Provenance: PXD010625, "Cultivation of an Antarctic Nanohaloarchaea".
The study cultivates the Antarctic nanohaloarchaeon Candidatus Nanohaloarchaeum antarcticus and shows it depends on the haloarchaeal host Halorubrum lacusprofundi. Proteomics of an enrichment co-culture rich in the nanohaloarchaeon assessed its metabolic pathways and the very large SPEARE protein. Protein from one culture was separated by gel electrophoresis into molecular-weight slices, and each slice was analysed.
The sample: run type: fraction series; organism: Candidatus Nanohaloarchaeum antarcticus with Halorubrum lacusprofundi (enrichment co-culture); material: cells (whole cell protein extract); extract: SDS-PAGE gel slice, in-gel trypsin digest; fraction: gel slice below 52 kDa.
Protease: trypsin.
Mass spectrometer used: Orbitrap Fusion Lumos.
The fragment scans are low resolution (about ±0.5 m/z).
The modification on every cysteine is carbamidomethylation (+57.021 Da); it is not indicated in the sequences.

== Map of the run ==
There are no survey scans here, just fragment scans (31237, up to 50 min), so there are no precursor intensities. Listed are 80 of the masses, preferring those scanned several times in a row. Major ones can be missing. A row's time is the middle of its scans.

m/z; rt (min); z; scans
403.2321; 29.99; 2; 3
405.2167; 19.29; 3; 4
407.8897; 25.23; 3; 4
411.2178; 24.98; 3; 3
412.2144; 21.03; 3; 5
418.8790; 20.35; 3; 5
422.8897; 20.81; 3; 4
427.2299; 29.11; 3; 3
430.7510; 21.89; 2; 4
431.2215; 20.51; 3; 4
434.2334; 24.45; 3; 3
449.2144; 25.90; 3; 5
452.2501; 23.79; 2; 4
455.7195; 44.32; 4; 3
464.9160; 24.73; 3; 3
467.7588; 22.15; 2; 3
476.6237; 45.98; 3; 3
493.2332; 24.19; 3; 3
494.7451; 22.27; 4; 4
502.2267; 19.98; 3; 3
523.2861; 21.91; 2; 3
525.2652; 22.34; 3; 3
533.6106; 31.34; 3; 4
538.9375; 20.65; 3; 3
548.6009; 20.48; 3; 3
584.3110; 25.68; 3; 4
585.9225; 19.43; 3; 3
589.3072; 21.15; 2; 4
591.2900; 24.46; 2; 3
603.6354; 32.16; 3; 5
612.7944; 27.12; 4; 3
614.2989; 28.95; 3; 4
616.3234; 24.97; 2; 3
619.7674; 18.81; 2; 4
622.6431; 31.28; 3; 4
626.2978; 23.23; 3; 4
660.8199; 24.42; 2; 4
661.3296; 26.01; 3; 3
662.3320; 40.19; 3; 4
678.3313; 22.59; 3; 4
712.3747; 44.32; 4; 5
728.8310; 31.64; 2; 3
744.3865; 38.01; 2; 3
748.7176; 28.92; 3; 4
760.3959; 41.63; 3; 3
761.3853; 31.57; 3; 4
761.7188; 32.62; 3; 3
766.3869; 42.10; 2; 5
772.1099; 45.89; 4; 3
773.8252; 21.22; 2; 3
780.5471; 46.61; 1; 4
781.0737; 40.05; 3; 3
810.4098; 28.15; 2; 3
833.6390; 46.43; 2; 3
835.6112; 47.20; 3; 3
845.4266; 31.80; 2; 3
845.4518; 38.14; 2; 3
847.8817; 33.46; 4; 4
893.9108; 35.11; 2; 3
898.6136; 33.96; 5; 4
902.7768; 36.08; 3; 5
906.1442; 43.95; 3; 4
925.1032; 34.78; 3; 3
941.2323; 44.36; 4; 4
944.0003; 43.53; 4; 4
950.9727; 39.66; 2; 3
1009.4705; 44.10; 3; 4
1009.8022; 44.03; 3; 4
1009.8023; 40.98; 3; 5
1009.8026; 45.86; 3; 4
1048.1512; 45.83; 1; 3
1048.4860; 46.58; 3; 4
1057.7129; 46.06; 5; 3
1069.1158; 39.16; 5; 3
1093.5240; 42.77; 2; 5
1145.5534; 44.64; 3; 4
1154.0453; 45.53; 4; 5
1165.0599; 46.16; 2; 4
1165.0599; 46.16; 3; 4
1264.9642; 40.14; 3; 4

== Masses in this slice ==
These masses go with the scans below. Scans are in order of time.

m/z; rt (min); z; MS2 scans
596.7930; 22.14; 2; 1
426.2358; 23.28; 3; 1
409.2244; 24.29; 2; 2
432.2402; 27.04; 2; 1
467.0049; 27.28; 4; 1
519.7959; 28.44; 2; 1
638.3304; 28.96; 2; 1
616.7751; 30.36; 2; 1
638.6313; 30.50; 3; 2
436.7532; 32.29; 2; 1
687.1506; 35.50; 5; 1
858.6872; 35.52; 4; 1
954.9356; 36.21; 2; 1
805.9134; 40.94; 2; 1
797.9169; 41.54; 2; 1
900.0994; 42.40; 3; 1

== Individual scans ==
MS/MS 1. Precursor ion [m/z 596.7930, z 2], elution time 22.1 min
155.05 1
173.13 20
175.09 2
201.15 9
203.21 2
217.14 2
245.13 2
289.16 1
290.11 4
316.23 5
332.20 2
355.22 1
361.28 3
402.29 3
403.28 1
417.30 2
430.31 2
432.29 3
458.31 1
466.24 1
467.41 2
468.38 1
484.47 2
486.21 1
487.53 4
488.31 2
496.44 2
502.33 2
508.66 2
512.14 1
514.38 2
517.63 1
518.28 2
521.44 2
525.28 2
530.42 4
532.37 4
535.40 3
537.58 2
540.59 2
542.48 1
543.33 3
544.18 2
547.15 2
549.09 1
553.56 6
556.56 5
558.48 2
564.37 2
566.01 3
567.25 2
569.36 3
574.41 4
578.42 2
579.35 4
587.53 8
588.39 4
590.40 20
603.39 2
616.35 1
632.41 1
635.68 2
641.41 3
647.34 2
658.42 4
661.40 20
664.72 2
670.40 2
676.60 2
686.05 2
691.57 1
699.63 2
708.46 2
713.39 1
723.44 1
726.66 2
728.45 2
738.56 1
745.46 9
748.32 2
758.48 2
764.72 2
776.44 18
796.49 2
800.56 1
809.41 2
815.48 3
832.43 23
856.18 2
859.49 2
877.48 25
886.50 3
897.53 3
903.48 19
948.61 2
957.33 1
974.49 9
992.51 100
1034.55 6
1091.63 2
Rank 1: TVDTDAGTASVR 99%
Annotated peaks:
173.13  a(2)
175.09  y(1)
201.15  b(2)
316.23  b(3)
361.28  y(3)
432.29  y(4)
514.38  b(5)-H2O
532.37  b(5)
587.53  precursor-H2O²⁺
590.40  y(6)
603.39  b(6)
661.40  y(7)
776.44  y(8)
832.43  b(9)
859.49  y(9)-H2O
877.48  y(9)
974.49  y(10)-H2O
992.51  y(10)

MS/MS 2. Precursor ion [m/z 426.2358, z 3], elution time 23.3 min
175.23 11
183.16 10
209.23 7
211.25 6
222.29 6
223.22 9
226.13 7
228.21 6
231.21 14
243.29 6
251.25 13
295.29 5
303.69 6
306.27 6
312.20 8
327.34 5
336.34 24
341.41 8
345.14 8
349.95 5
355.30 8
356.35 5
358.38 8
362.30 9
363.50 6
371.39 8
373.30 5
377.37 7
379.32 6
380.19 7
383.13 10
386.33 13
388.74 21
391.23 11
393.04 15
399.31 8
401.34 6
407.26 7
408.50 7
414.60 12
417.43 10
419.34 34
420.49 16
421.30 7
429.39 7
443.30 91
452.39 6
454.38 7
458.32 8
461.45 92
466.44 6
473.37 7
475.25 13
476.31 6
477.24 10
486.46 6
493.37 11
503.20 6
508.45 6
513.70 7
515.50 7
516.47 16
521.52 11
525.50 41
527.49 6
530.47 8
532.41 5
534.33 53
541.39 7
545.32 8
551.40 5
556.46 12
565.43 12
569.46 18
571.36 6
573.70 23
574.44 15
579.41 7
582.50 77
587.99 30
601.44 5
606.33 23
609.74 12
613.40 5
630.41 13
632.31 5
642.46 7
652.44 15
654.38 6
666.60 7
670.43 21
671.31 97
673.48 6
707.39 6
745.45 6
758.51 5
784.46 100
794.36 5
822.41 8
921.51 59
Rank 1: LNKHLHDLMR 99%
Annotated peaks:
175.23  y(1)
228.21  b(2)
303.69  b(5)²⁺
306.27  y(2)
336.34  y(5)²⁺
388.74  y(9)³⁺
393.04  y(6)²⁺
419.34  y(3)
461.45  y(7)²⁺
475.25  b(4)-H2O
493.37  b(4)
525.50  y(8)²⁺
534.33  y(4)
582.50  y(9)²⁺
606.33  b(5)
671.31  y(5)
784.46  y(6)
921.51  y(7)

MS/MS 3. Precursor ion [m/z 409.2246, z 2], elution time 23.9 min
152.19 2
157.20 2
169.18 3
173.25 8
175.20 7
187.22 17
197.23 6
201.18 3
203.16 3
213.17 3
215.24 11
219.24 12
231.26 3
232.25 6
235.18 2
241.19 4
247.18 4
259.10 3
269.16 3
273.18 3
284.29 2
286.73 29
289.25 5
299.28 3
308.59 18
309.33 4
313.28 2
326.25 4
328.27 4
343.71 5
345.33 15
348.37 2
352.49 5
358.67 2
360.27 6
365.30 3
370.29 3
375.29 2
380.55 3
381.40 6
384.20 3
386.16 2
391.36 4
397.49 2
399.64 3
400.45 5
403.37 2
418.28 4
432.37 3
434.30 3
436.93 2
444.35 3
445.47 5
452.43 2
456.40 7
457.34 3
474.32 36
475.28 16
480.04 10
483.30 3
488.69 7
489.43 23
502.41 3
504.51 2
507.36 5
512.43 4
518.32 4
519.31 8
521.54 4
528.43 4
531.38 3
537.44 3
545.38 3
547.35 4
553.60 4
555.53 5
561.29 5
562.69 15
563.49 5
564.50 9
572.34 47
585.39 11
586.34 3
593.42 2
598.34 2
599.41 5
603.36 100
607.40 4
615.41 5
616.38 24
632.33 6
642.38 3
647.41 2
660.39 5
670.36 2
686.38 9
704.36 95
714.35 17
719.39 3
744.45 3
Rank 1: LTEELGR 95%
Annotated peaks:
157.20  y(1)-H2O
175.20  y(1)
187.22  a(2)
197.23  b(2)-H2O
215.24  b(2)
232.25  y(2)
326.25  b(3)-H2O
328.27  y(3)-NH3
345.33  y(3)
474.32  y(4)
585.39  y(5)-H2O
603.36  y(5)
686.38  y(6)-H2O
704.36  y(6)

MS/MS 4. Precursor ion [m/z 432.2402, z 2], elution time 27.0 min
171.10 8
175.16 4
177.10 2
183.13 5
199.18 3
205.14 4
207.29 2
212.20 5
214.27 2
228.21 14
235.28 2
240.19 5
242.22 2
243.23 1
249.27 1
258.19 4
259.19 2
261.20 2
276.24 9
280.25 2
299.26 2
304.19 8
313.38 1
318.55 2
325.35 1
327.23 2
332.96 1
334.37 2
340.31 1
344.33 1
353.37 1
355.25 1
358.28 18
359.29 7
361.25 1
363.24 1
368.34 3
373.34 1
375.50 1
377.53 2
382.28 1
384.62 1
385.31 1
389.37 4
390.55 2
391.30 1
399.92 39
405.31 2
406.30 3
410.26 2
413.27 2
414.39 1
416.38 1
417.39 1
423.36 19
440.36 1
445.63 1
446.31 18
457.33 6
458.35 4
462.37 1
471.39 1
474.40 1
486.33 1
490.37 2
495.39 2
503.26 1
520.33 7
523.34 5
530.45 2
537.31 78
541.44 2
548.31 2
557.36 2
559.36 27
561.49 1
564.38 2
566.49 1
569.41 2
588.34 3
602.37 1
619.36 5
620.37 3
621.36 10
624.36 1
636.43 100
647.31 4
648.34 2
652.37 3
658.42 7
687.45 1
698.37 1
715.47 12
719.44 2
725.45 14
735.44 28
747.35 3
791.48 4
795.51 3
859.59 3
Rank 1: GAVVNFTR 99%
Annotated peaks:
175.16  y(1)
228.21  b(3)
258.19  y(2)-H2O
276.24  y(2)
299.26  a(4)
368.34  y(6)²⁺
406.30  y(3)-NH3
413.27  a(5)
520.33  y(4)-NH3
537.31  y(4)
588.34  b(6)
619.36  y(5)-NH3
620.37  y(5)-NH3+i
636.43  y(5)
735.44  y(6)

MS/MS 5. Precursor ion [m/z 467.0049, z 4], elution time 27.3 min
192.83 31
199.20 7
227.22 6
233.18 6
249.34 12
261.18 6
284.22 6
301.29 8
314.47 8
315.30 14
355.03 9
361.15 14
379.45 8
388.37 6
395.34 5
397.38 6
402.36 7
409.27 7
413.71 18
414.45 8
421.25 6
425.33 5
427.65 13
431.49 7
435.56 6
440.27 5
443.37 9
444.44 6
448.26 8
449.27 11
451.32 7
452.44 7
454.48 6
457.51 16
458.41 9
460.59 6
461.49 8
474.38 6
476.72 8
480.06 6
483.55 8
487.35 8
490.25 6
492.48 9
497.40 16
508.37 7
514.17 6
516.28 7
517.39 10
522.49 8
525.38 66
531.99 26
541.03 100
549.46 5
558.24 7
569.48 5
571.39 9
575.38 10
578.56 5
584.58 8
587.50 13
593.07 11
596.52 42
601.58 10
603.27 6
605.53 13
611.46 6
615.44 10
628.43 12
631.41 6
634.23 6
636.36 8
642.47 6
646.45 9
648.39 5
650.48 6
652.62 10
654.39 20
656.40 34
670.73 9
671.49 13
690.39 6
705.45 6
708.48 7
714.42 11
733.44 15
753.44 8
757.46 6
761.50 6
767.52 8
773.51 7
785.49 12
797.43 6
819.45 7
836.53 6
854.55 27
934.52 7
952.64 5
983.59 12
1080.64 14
Rank 1: ARSPLMEPESIEKLHK 99%
Annotated peaks:
284.22  y(2)
315.30  b(3)
397.38  y(3)
492.48  y(8)²⁺
497.40  a(5) or b(9)-H2O²⁺
525.38  y(4) or b(5)
531.99  y(9)-H2O²⁺
541.03  y(9)²⁺
596.52  y(10)-H2O²⁺
605.53  y(10)²⁺
628.43  a(6)
654.39  y(5)
656.40  b(6)
670.73  b(12)²⁺ or y(11)²⁺
767.52  y(6)
785.49  b(7)
819.45  y(14)²⁺
836.53  y(7)-H2O
854.55  y(7)
983.59  y(8)
1080.64  y(9)

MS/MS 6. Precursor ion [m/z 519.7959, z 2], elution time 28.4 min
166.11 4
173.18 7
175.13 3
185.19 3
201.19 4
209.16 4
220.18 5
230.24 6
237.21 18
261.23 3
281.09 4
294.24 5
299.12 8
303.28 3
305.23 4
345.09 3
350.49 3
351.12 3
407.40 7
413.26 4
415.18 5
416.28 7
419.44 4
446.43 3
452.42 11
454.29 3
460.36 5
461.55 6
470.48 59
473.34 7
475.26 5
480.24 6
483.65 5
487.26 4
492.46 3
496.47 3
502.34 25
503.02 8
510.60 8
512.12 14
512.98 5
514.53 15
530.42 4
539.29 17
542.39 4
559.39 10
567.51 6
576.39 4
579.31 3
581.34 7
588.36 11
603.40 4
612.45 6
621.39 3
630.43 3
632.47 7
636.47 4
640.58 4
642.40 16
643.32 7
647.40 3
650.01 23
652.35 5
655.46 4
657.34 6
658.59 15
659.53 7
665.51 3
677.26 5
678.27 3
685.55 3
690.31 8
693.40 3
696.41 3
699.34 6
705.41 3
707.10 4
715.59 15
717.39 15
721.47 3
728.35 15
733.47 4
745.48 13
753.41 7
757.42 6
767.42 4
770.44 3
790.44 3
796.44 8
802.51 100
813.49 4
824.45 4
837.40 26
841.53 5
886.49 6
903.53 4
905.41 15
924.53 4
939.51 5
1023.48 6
Rank 1: VHGWVVSVR 95%
Annotated peaks:
175.13  y(1)
209.16  a(2)
237.21  b(2)
294.24  b(3)
460.36  y(4)
470.48  y(8)²⁺
480.24  b(4)
510.60  precursor-H2O²⁺
559.39  y(5)
579.31  b(5)
728.35  y(6)-NH3
745.48  y(6)
802.51  y(7)
939.51  y(8)

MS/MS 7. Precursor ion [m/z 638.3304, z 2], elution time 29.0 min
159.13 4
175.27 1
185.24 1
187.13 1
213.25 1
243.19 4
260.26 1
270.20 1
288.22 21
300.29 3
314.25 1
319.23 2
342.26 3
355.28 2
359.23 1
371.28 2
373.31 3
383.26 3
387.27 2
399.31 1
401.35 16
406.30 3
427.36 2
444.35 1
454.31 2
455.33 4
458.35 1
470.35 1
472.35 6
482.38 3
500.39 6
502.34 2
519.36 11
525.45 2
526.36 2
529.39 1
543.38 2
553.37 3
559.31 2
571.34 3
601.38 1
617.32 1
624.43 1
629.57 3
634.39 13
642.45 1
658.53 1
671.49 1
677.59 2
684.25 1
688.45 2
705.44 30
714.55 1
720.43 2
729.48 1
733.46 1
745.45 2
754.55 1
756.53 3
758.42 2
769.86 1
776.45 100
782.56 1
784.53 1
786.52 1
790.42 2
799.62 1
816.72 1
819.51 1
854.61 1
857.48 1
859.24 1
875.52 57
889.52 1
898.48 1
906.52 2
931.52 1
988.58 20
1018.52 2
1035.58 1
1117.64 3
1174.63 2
Rank 1: TGELVAADLSGSR 99%
Annotated peaks:
159.13  b(2)
288.22  b(3)
373.31  a(4)
383.26  b(4)-H2O
401.35  b(4)
406.30  y(4)
472.35  a(5)
482.38  b(5)-H2O
500.39  b(5)
519.36  y(5)
543.38  a(6)
553.37  b(6)-H2O
571.34  b(6)
629.57  precursor-H2O²⁺
634.39  y(6)
705.44  y(7)
776.45  y(8)
875.52  y(9)
988.58  y(10)
1117.64  y(11)

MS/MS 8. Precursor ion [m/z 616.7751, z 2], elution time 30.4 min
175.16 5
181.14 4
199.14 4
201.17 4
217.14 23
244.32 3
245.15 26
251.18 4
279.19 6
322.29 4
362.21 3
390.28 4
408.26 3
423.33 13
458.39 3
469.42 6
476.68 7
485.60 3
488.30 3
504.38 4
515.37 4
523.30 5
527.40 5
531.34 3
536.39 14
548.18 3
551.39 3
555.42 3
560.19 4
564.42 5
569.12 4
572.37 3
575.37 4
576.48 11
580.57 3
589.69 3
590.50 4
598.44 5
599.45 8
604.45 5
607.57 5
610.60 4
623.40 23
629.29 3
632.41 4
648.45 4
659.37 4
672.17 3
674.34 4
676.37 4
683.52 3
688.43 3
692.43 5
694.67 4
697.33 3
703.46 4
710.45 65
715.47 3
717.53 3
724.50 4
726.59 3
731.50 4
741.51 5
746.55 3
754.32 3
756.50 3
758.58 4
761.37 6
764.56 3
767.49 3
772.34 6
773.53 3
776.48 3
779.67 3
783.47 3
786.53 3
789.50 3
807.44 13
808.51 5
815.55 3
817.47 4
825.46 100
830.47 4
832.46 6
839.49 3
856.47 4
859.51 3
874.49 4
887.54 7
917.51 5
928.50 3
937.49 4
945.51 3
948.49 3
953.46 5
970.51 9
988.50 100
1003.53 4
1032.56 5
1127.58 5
Rank 1: DEYDSSLTFR 99%
Annotated peaks:
175.16  y(1)
217.14  a(2)
245.15  b(2)
322.29  y(2)
390.28  b(3)-H2O
408.26  b(3)
423.33  y(3)
523.30  b(4)
536.39  y(4)
623.40  y(5)
692.43  y(6)-H2O
697.33  b(6)
710.45  y(6)
807.44  y(7)-H2O
825.46  y(7)
970.51  y(8)-H2O
988.50  y(8)

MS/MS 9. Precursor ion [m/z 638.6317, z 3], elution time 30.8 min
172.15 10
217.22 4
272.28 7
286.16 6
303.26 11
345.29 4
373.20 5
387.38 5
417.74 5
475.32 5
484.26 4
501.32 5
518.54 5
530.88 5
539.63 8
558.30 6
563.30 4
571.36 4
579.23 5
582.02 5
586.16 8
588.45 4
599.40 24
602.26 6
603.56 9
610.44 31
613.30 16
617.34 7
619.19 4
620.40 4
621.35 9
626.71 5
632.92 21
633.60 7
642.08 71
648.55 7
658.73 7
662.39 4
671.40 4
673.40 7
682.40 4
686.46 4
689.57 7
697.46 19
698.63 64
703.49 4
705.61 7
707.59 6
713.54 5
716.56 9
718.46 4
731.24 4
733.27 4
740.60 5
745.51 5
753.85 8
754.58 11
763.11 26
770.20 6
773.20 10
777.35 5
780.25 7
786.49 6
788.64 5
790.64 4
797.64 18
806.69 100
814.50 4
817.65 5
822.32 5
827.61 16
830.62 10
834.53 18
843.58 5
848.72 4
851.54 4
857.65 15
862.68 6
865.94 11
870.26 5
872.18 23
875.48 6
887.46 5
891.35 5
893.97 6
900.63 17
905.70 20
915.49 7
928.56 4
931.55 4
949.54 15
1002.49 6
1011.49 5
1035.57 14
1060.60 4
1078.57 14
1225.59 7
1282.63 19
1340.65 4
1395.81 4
Rank 1: NGMSEIGFEDHSPQLPR 99%
Annotated peaks:
172.15  b(2)
272.28  y(2)
286.16  b(3)-NH3
303.26  b(3)
373.20  b(4)-NH3
475.32  y(8)²⁺
501.32  b(5)-H2O
539.63  y(9)²⁺
610.44  y(5)
613.30  y(10)²⁺
642.08  y(11)²⁺
671.40  b(7)-H2O
697.46  y(6)
698.63  y(12)²⁺
763.11  y(13)²⁺
797.64  y(14)-H2O²⁺
806.69  y(14)²⁺
834.53  y(7)
872.18  y(15)²⁺
900.63  y(16)²⁺
931.55  y(8)-H2O
949.54  y(8)
1060.60  y(9)-H2O
1078.57  y(9)
1225.59  y(10)
1282.63  y(11)
1395.81  y(12)

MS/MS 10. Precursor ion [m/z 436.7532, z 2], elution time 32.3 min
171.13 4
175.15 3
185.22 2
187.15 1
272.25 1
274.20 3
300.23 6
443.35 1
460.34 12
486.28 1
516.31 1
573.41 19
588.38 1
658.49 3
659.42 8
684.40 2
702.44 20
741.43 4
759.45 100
Rank 1: IGELWVR 99%
Annotated peaks:
171.13  b(2)
175.15  y(1)
274.20  y(2)
300.23  b(3)
460.34  y(3)
573.41  y(4)
684.40  y(5)-H2O
702.44  y(5)
741.43  y(6)-H2O
759.45  y(6)

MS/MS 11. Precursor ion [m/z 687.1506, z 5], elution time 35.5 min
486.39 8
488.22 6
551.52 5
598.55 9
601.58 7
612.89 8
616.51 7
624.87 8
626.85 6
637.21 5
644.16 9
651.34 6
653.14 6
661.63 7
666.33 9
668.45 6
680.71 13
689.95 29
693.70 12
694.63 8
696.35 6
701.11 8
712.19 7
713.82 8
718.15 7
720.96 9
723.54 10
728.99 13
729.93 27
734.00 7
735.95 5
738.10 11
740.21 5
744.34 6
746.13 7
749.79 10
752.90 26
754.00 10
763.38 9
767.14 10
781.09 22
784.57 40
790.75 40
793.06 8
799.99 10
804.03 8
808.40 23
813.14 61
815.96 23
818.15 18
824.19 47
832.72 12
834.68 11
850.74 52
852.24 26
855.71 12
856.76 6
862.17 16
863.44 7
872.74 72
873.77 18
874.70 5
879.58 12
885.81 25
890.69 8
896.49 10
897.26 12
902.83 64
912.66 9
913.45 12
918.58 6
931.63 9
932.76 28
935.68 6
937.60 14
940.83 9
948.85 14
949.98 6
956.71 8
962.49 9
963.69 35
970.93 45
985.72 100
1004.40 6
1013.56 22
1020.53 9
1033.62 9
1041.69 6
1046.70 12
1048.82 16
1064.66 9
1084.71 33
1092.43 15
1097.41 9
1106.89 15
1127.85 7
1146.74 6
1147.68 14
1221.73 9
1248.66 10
Rank 1: DALADHGVALTNASGVHGPNIAEHVLGSMITHAR 99%
Annotated peaks:
486.39  b(5)
824.19  y(24)³⁺
872.74  y(8)
873.77  y(8)+i
935.68  a(10)
963.69  b(10)
970.93  y(18)²⁺
985.72  y(9)
1041.69  b(22)²⁺
1046.70  b(11)-H2O
1048.82  y(20)²⁺
1064.66  b(11)
1084.71  y(10)
1092.43  y(21)²⁺
1127.85  y(22)²⁺
1221.73  y(11)

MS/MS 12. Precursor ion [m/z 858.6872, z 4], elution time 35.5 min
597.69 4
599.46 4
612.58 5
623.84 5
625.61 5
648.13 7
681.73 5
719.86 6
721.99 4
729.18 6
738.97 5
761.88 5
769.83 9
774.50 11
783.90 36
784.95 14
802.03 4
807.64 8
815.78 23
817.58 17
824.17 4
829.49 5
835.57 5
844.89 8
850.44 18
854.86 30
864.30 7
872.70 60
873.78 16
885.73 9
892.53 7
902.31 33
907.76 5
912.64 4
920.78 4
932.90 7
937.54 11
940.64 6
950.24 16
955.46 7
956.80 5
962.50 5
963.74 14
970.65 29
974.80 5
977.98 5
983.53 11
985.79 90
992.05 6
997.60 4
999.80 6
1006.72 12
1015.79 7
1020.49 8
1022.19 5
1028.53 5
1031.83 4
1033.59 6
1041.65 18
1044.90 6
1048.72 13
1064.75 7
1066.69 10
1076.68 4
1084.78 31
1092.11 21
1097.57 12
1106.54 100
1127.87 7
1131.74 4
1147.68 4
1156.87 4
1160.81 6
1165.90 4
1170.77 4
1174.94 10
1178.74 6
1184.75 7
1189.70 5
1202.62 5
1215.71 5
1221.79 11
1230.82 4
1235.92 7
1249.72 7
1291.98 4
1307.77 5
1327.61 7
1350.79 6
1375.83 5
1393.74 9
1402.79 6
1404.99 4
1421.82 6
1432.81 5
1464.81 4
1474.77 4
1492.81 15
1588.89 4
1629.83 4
Same neutral mass as scan 11, at another charge and at about the same time. Recurring here: that scan's y(8), y(9), y(10), y(11), y(18)²⁺, y(20)²⁺, y(21)²⁺ and y(22)²⁺.
Rank 1: DALADHGVALTNASGVHGPNIAEHVLGSMITHAR 99%
Annotated peaks:
597.69  y(5)
815.78  b(17)²⁺ or y(7)
850.44  b(9)
872.70  y(8)
873.78  y(8)+i
902.31  y(17)²⁺
937.54  y(28)³⁺
963.74  b(10)
970.65  y(18)²⁺
985.79  y(9)
1041.65  b(22)²⁺
1048.72  y(20)²⁺
1064.75  b(11)
1066.69  y(10)-H2O
1084.78  y(10)
1092.11  y(21)²⁺
1106.54  b(23)²⁺ or y(33)³⁺
1127.87  y(22)²⁺
1174.94  b(24)²⁺
1178.74  b(12)
1184.75  y(23)²⁺
1221.79  y(11)
1249.72  b(13)
1291.98  y(25)²⁺
1350.79  y(12)
1375.83  b(15)-H2O
1393.74  b(15)
1421.82  y(13)
1492.81  b(16)

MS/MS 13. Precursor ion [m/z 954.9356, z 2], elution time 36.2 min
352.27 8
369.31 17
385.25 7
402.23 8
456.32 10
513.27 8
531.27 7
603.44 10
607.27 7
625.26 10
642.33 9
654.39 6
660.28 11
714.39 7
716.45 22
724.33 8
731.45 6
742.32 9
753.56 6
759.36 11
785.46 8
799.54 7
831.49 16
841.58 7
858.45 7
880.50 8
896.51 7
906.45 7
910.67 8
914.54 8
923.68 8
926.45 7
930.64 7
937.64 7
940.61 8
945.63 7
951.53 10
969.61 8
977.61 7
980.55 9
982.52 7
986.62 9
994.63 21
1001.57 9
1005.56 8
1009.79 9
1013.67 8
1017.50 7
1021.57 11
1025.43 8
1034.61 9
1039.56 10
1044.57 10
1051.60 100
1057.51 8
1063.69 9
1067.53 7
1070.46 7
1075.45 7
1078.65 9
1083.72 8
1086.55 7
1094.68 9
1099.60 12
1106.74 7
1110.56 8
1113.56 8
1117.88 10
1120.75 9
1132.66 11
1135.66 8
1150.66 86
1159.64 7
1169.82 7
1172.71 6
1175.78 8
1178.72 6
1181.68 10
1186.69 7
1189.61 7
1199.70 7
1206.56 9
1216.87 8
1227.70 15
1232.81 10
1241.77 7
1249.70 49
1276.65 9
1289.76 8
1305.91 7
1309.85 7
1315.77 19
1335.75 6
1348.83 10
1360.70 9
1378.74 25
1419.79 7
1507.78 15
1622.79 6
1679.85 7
Rank 1: NDGDEEVVGYDIFSPPR 99%
Annotated peaks:
352.27  y(3)-NH3
369.31  y(3)
385.25  b(4)-NH3
402.23  b(4)
456.32  y(4)
513.27  b(5)-H2O
531.27  b(5)
603.44  y(5)
642.33  b(6)-H2O
660.28  b(6)
716.45  y(6)
731.45  a(7)
742.32  b(7)-NH3
759.36  b(7)
831.49  y(7)
858.45  b(8)
977.61  y(8)-NH3
994.63  y(8)
1034.61  y(9)-NH3
1051.60  y(9)
1132.66  y(10)-H2O
1150.66  y(10)
1249.70  y(11)
1360.70  y(12)-H2O
1378.74  y(12)
1507.78  y(13)
1622.79  y(14)
1679.85  y(15)

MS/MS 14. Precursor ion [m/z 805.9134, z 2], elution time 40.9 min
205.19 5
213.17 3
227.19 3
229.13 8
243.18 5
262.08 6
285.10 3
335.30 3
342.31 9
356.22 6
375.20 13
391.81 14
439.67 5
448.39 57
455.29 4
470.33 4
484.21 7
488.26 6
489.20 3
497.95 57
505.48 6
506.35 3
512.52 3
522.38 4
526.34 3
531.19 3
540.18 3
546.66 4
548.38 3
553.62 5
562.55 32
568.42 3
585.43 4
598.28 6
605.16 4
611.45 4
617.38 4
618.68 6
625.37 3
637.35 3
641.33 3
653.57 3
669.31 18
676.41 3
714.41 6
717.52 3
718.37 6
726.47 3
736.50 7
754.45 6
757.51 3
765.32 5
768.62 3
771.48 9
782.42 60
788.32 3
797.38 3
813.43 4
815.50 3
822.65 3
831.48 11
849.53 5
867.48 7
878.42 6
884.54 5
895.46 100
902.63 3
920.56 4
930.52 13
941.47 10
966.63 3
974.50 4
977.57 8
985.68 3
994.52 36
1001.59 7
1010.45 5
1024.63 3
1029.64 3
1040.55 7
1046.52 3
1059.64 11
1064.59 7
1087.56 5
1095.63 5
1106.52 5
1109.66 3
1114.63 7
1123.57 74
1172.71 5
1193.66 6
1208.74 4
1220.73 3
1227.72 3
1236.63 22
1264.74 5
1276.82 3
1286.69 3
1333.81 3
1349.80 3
Rank 1: M[Oxidation]HAQNALLVELLGGE 99%
Annotated peaks:
205.19  y(2)
262.08  y(3)
285.10  b(2)
356.22  b(3)
375.20  y(4)
391.81  b(7)²⁺
448.39  b(8)²⁺
470.33  y(5)-H2O
484.21  b(4)
488.26  y(5)
497.95  b(9)²⁺
562.55  b(10)²⁺
598.28  b(5)
617.38  y(6)
641.33  a(6)
669.31  b(6)
765.32  b(7)-NH3
782.42  b(7)
867.48  a(8)
878.42  b(8)-NH3
895.46  b(8)
977.57  b(9)-NH3
994.52  b(9)
1106.52  b(10)-NH3
1109.66  y(11)-H2O
1123.57  b(10)
1236.63  b(11)
1349.80  b(12)

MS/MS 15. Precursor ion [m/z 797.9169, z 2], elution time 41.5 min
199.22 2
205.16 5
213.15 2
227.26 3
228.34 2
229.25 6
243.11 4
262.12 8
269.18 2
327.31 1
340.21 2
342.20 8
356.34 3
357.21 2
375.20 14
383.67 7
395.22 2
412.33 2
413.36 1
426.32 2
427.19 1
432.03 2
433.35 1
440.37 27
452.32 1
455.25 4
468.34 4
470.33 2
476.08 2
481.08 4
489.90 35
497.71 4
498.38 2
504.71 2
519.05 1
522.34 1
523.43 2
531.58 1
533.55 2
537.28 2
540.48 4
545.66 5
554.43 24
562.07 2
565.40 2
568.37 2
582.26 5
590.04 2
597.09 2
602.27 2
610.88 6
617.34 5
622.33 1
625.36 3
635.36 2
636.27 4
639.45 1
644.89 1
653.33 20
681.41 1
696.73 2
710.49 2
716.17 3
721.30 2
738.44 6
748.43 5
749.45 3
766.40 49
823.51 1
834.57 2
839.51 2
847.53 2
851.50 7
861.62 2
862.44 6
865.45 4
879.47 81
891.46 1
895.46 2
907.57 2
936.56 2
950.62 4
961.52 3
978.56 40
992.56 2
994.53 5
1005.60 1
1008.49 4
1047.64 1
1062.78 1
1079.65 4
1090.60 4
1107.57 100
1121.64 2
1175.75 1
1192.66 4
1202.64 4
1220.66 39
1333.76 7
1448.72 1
Compared with scan 14, the neutral mass is about 15.99 Da lighter. Recurring here: that scan's y(2), y(3), y(4) and y(6). Shifted by that mass: that scan's b(2) to 269.18, b(3) to 340.21, b(4) to 468.34, b(5) to 582.26, b(6) to 653.33.
Rank 1: MHAQNALLVELLGGE 99%
Annotated peaks:
205.16  y(2)
262.12  y(3)
269.18  b(2)
340.21  b(3)
375.20  y(4)
440.37  b(8)²⁺ or a(4)
468.34  b(4)
489.90  b(9)²⁺
554.43  b(10)²⁺
582.26  b(5)
617.34  y(6)
625.36  a(6)
636.27  b(6)-NH3
653.33  b(6)
738.44  a(7)
748.43  b(7)-H2O
766.40  b(7)
851.50  a(8)
862.44  b(8)-NH3
879.47  b(8)
950.62  a(9)
961.52  b(9)-NH3
978.56  b(9)
1079.65  a(10)
1090.60  b(10)-NH3
1107.57  b(10)
1192.66  a(11)
1202.64  b(11)-H2O
1220.66  b(11)
1333.76  b(12)

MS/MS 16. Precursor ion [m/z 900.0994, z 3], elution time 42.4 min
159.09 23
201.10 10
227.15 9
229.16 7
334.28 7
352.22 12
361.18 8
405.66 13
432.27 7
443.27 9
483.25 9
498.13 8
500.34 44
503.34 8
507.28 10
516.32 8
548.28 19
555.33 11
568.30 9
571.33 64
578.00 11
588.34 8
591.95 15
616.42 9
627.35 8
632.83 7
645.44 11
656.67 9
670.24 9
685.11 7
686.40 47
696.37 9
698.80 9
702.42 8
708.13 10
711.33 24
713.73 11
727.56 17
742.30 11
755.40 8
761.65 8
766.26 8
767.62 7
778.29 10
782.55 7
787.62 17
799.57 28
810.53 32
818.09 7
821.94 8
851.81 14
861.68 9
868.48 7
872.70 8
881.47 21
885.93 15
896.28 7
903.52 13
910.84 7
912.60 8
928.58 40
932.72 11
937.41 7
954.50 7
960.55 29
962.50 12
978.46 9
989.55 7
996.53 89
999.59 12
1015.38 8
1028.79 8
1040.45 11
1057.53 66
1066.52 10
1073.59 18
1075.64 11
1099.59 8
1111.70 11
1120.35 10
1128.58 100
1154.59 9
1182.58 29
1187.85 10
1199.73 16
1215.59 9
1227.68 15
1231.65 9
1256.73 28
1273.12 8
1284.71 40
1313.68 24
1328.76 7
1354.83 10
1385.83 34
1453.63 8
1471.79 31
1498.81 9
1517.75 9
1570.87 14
Rank 1: HDVPVYVADWMTGVAEEIDAPVER 99%
Annotated peaks:
159.09  Imm-W
334.28  b(3)-H2O
352.22  b(3)
500.34  y(4)
548.28  b(5)
571.33  y(5)
591.95  b(10)²⁺
686.40  y(6)
708.13  b(12)²⁺
711.33  b(6)
727.56  b(13)-H2O²⁺
799.57  y(7)
810.53  b(7)
881.47  b(8)
885.93  b(16)²⁺
928.58  y(8)
978.46  b(9)-H2O
996.53  b(9)
1057.53  y(9)
1128.58  y(10)
1154.59  a(10)
1182.58  b(10)
1227.68  y(11)
1284.71  y(12)
1313.68  b(11)
1385.83  y(13)
1471.79  b(13)
1498.81  y(14)-H2O
1570.87  b(14)

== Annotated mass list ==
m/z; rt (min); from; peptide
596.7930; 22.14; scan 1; TVDTDAGTASVR
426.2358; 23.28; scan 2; LNKHLHDLMR
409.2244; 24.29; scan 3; LTEELGR
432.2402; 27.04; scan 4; GAVVNFTR
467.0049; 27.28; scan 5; ARSPLMEPESIEKLHK
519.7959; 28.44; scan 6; VHGWVVSVR
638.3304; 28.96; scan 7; TGELVAADLSGSR
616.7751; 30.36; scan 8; DEYDSSLTFR
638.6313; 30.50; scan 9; NGMSEIGFEDHSPQLPR
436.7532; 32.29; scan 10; IGELWVR
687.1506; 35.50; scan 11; DALADHGVALTNASGVHGPNIAEHVLGSMITHAR
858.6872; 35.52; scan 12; DALADHGVALTNASGVHGPNIAEHVLGSMITHAR
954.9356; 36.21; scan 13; NDGDEEVVGYDIFSPPR
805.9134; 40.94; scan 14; M[Oxidation]HAQNALLVELLGGE
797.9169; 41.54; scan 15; MHAQNALLVELLGGE
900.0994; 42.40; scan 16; HDVPVYVADWMTGVAEEIDAPVER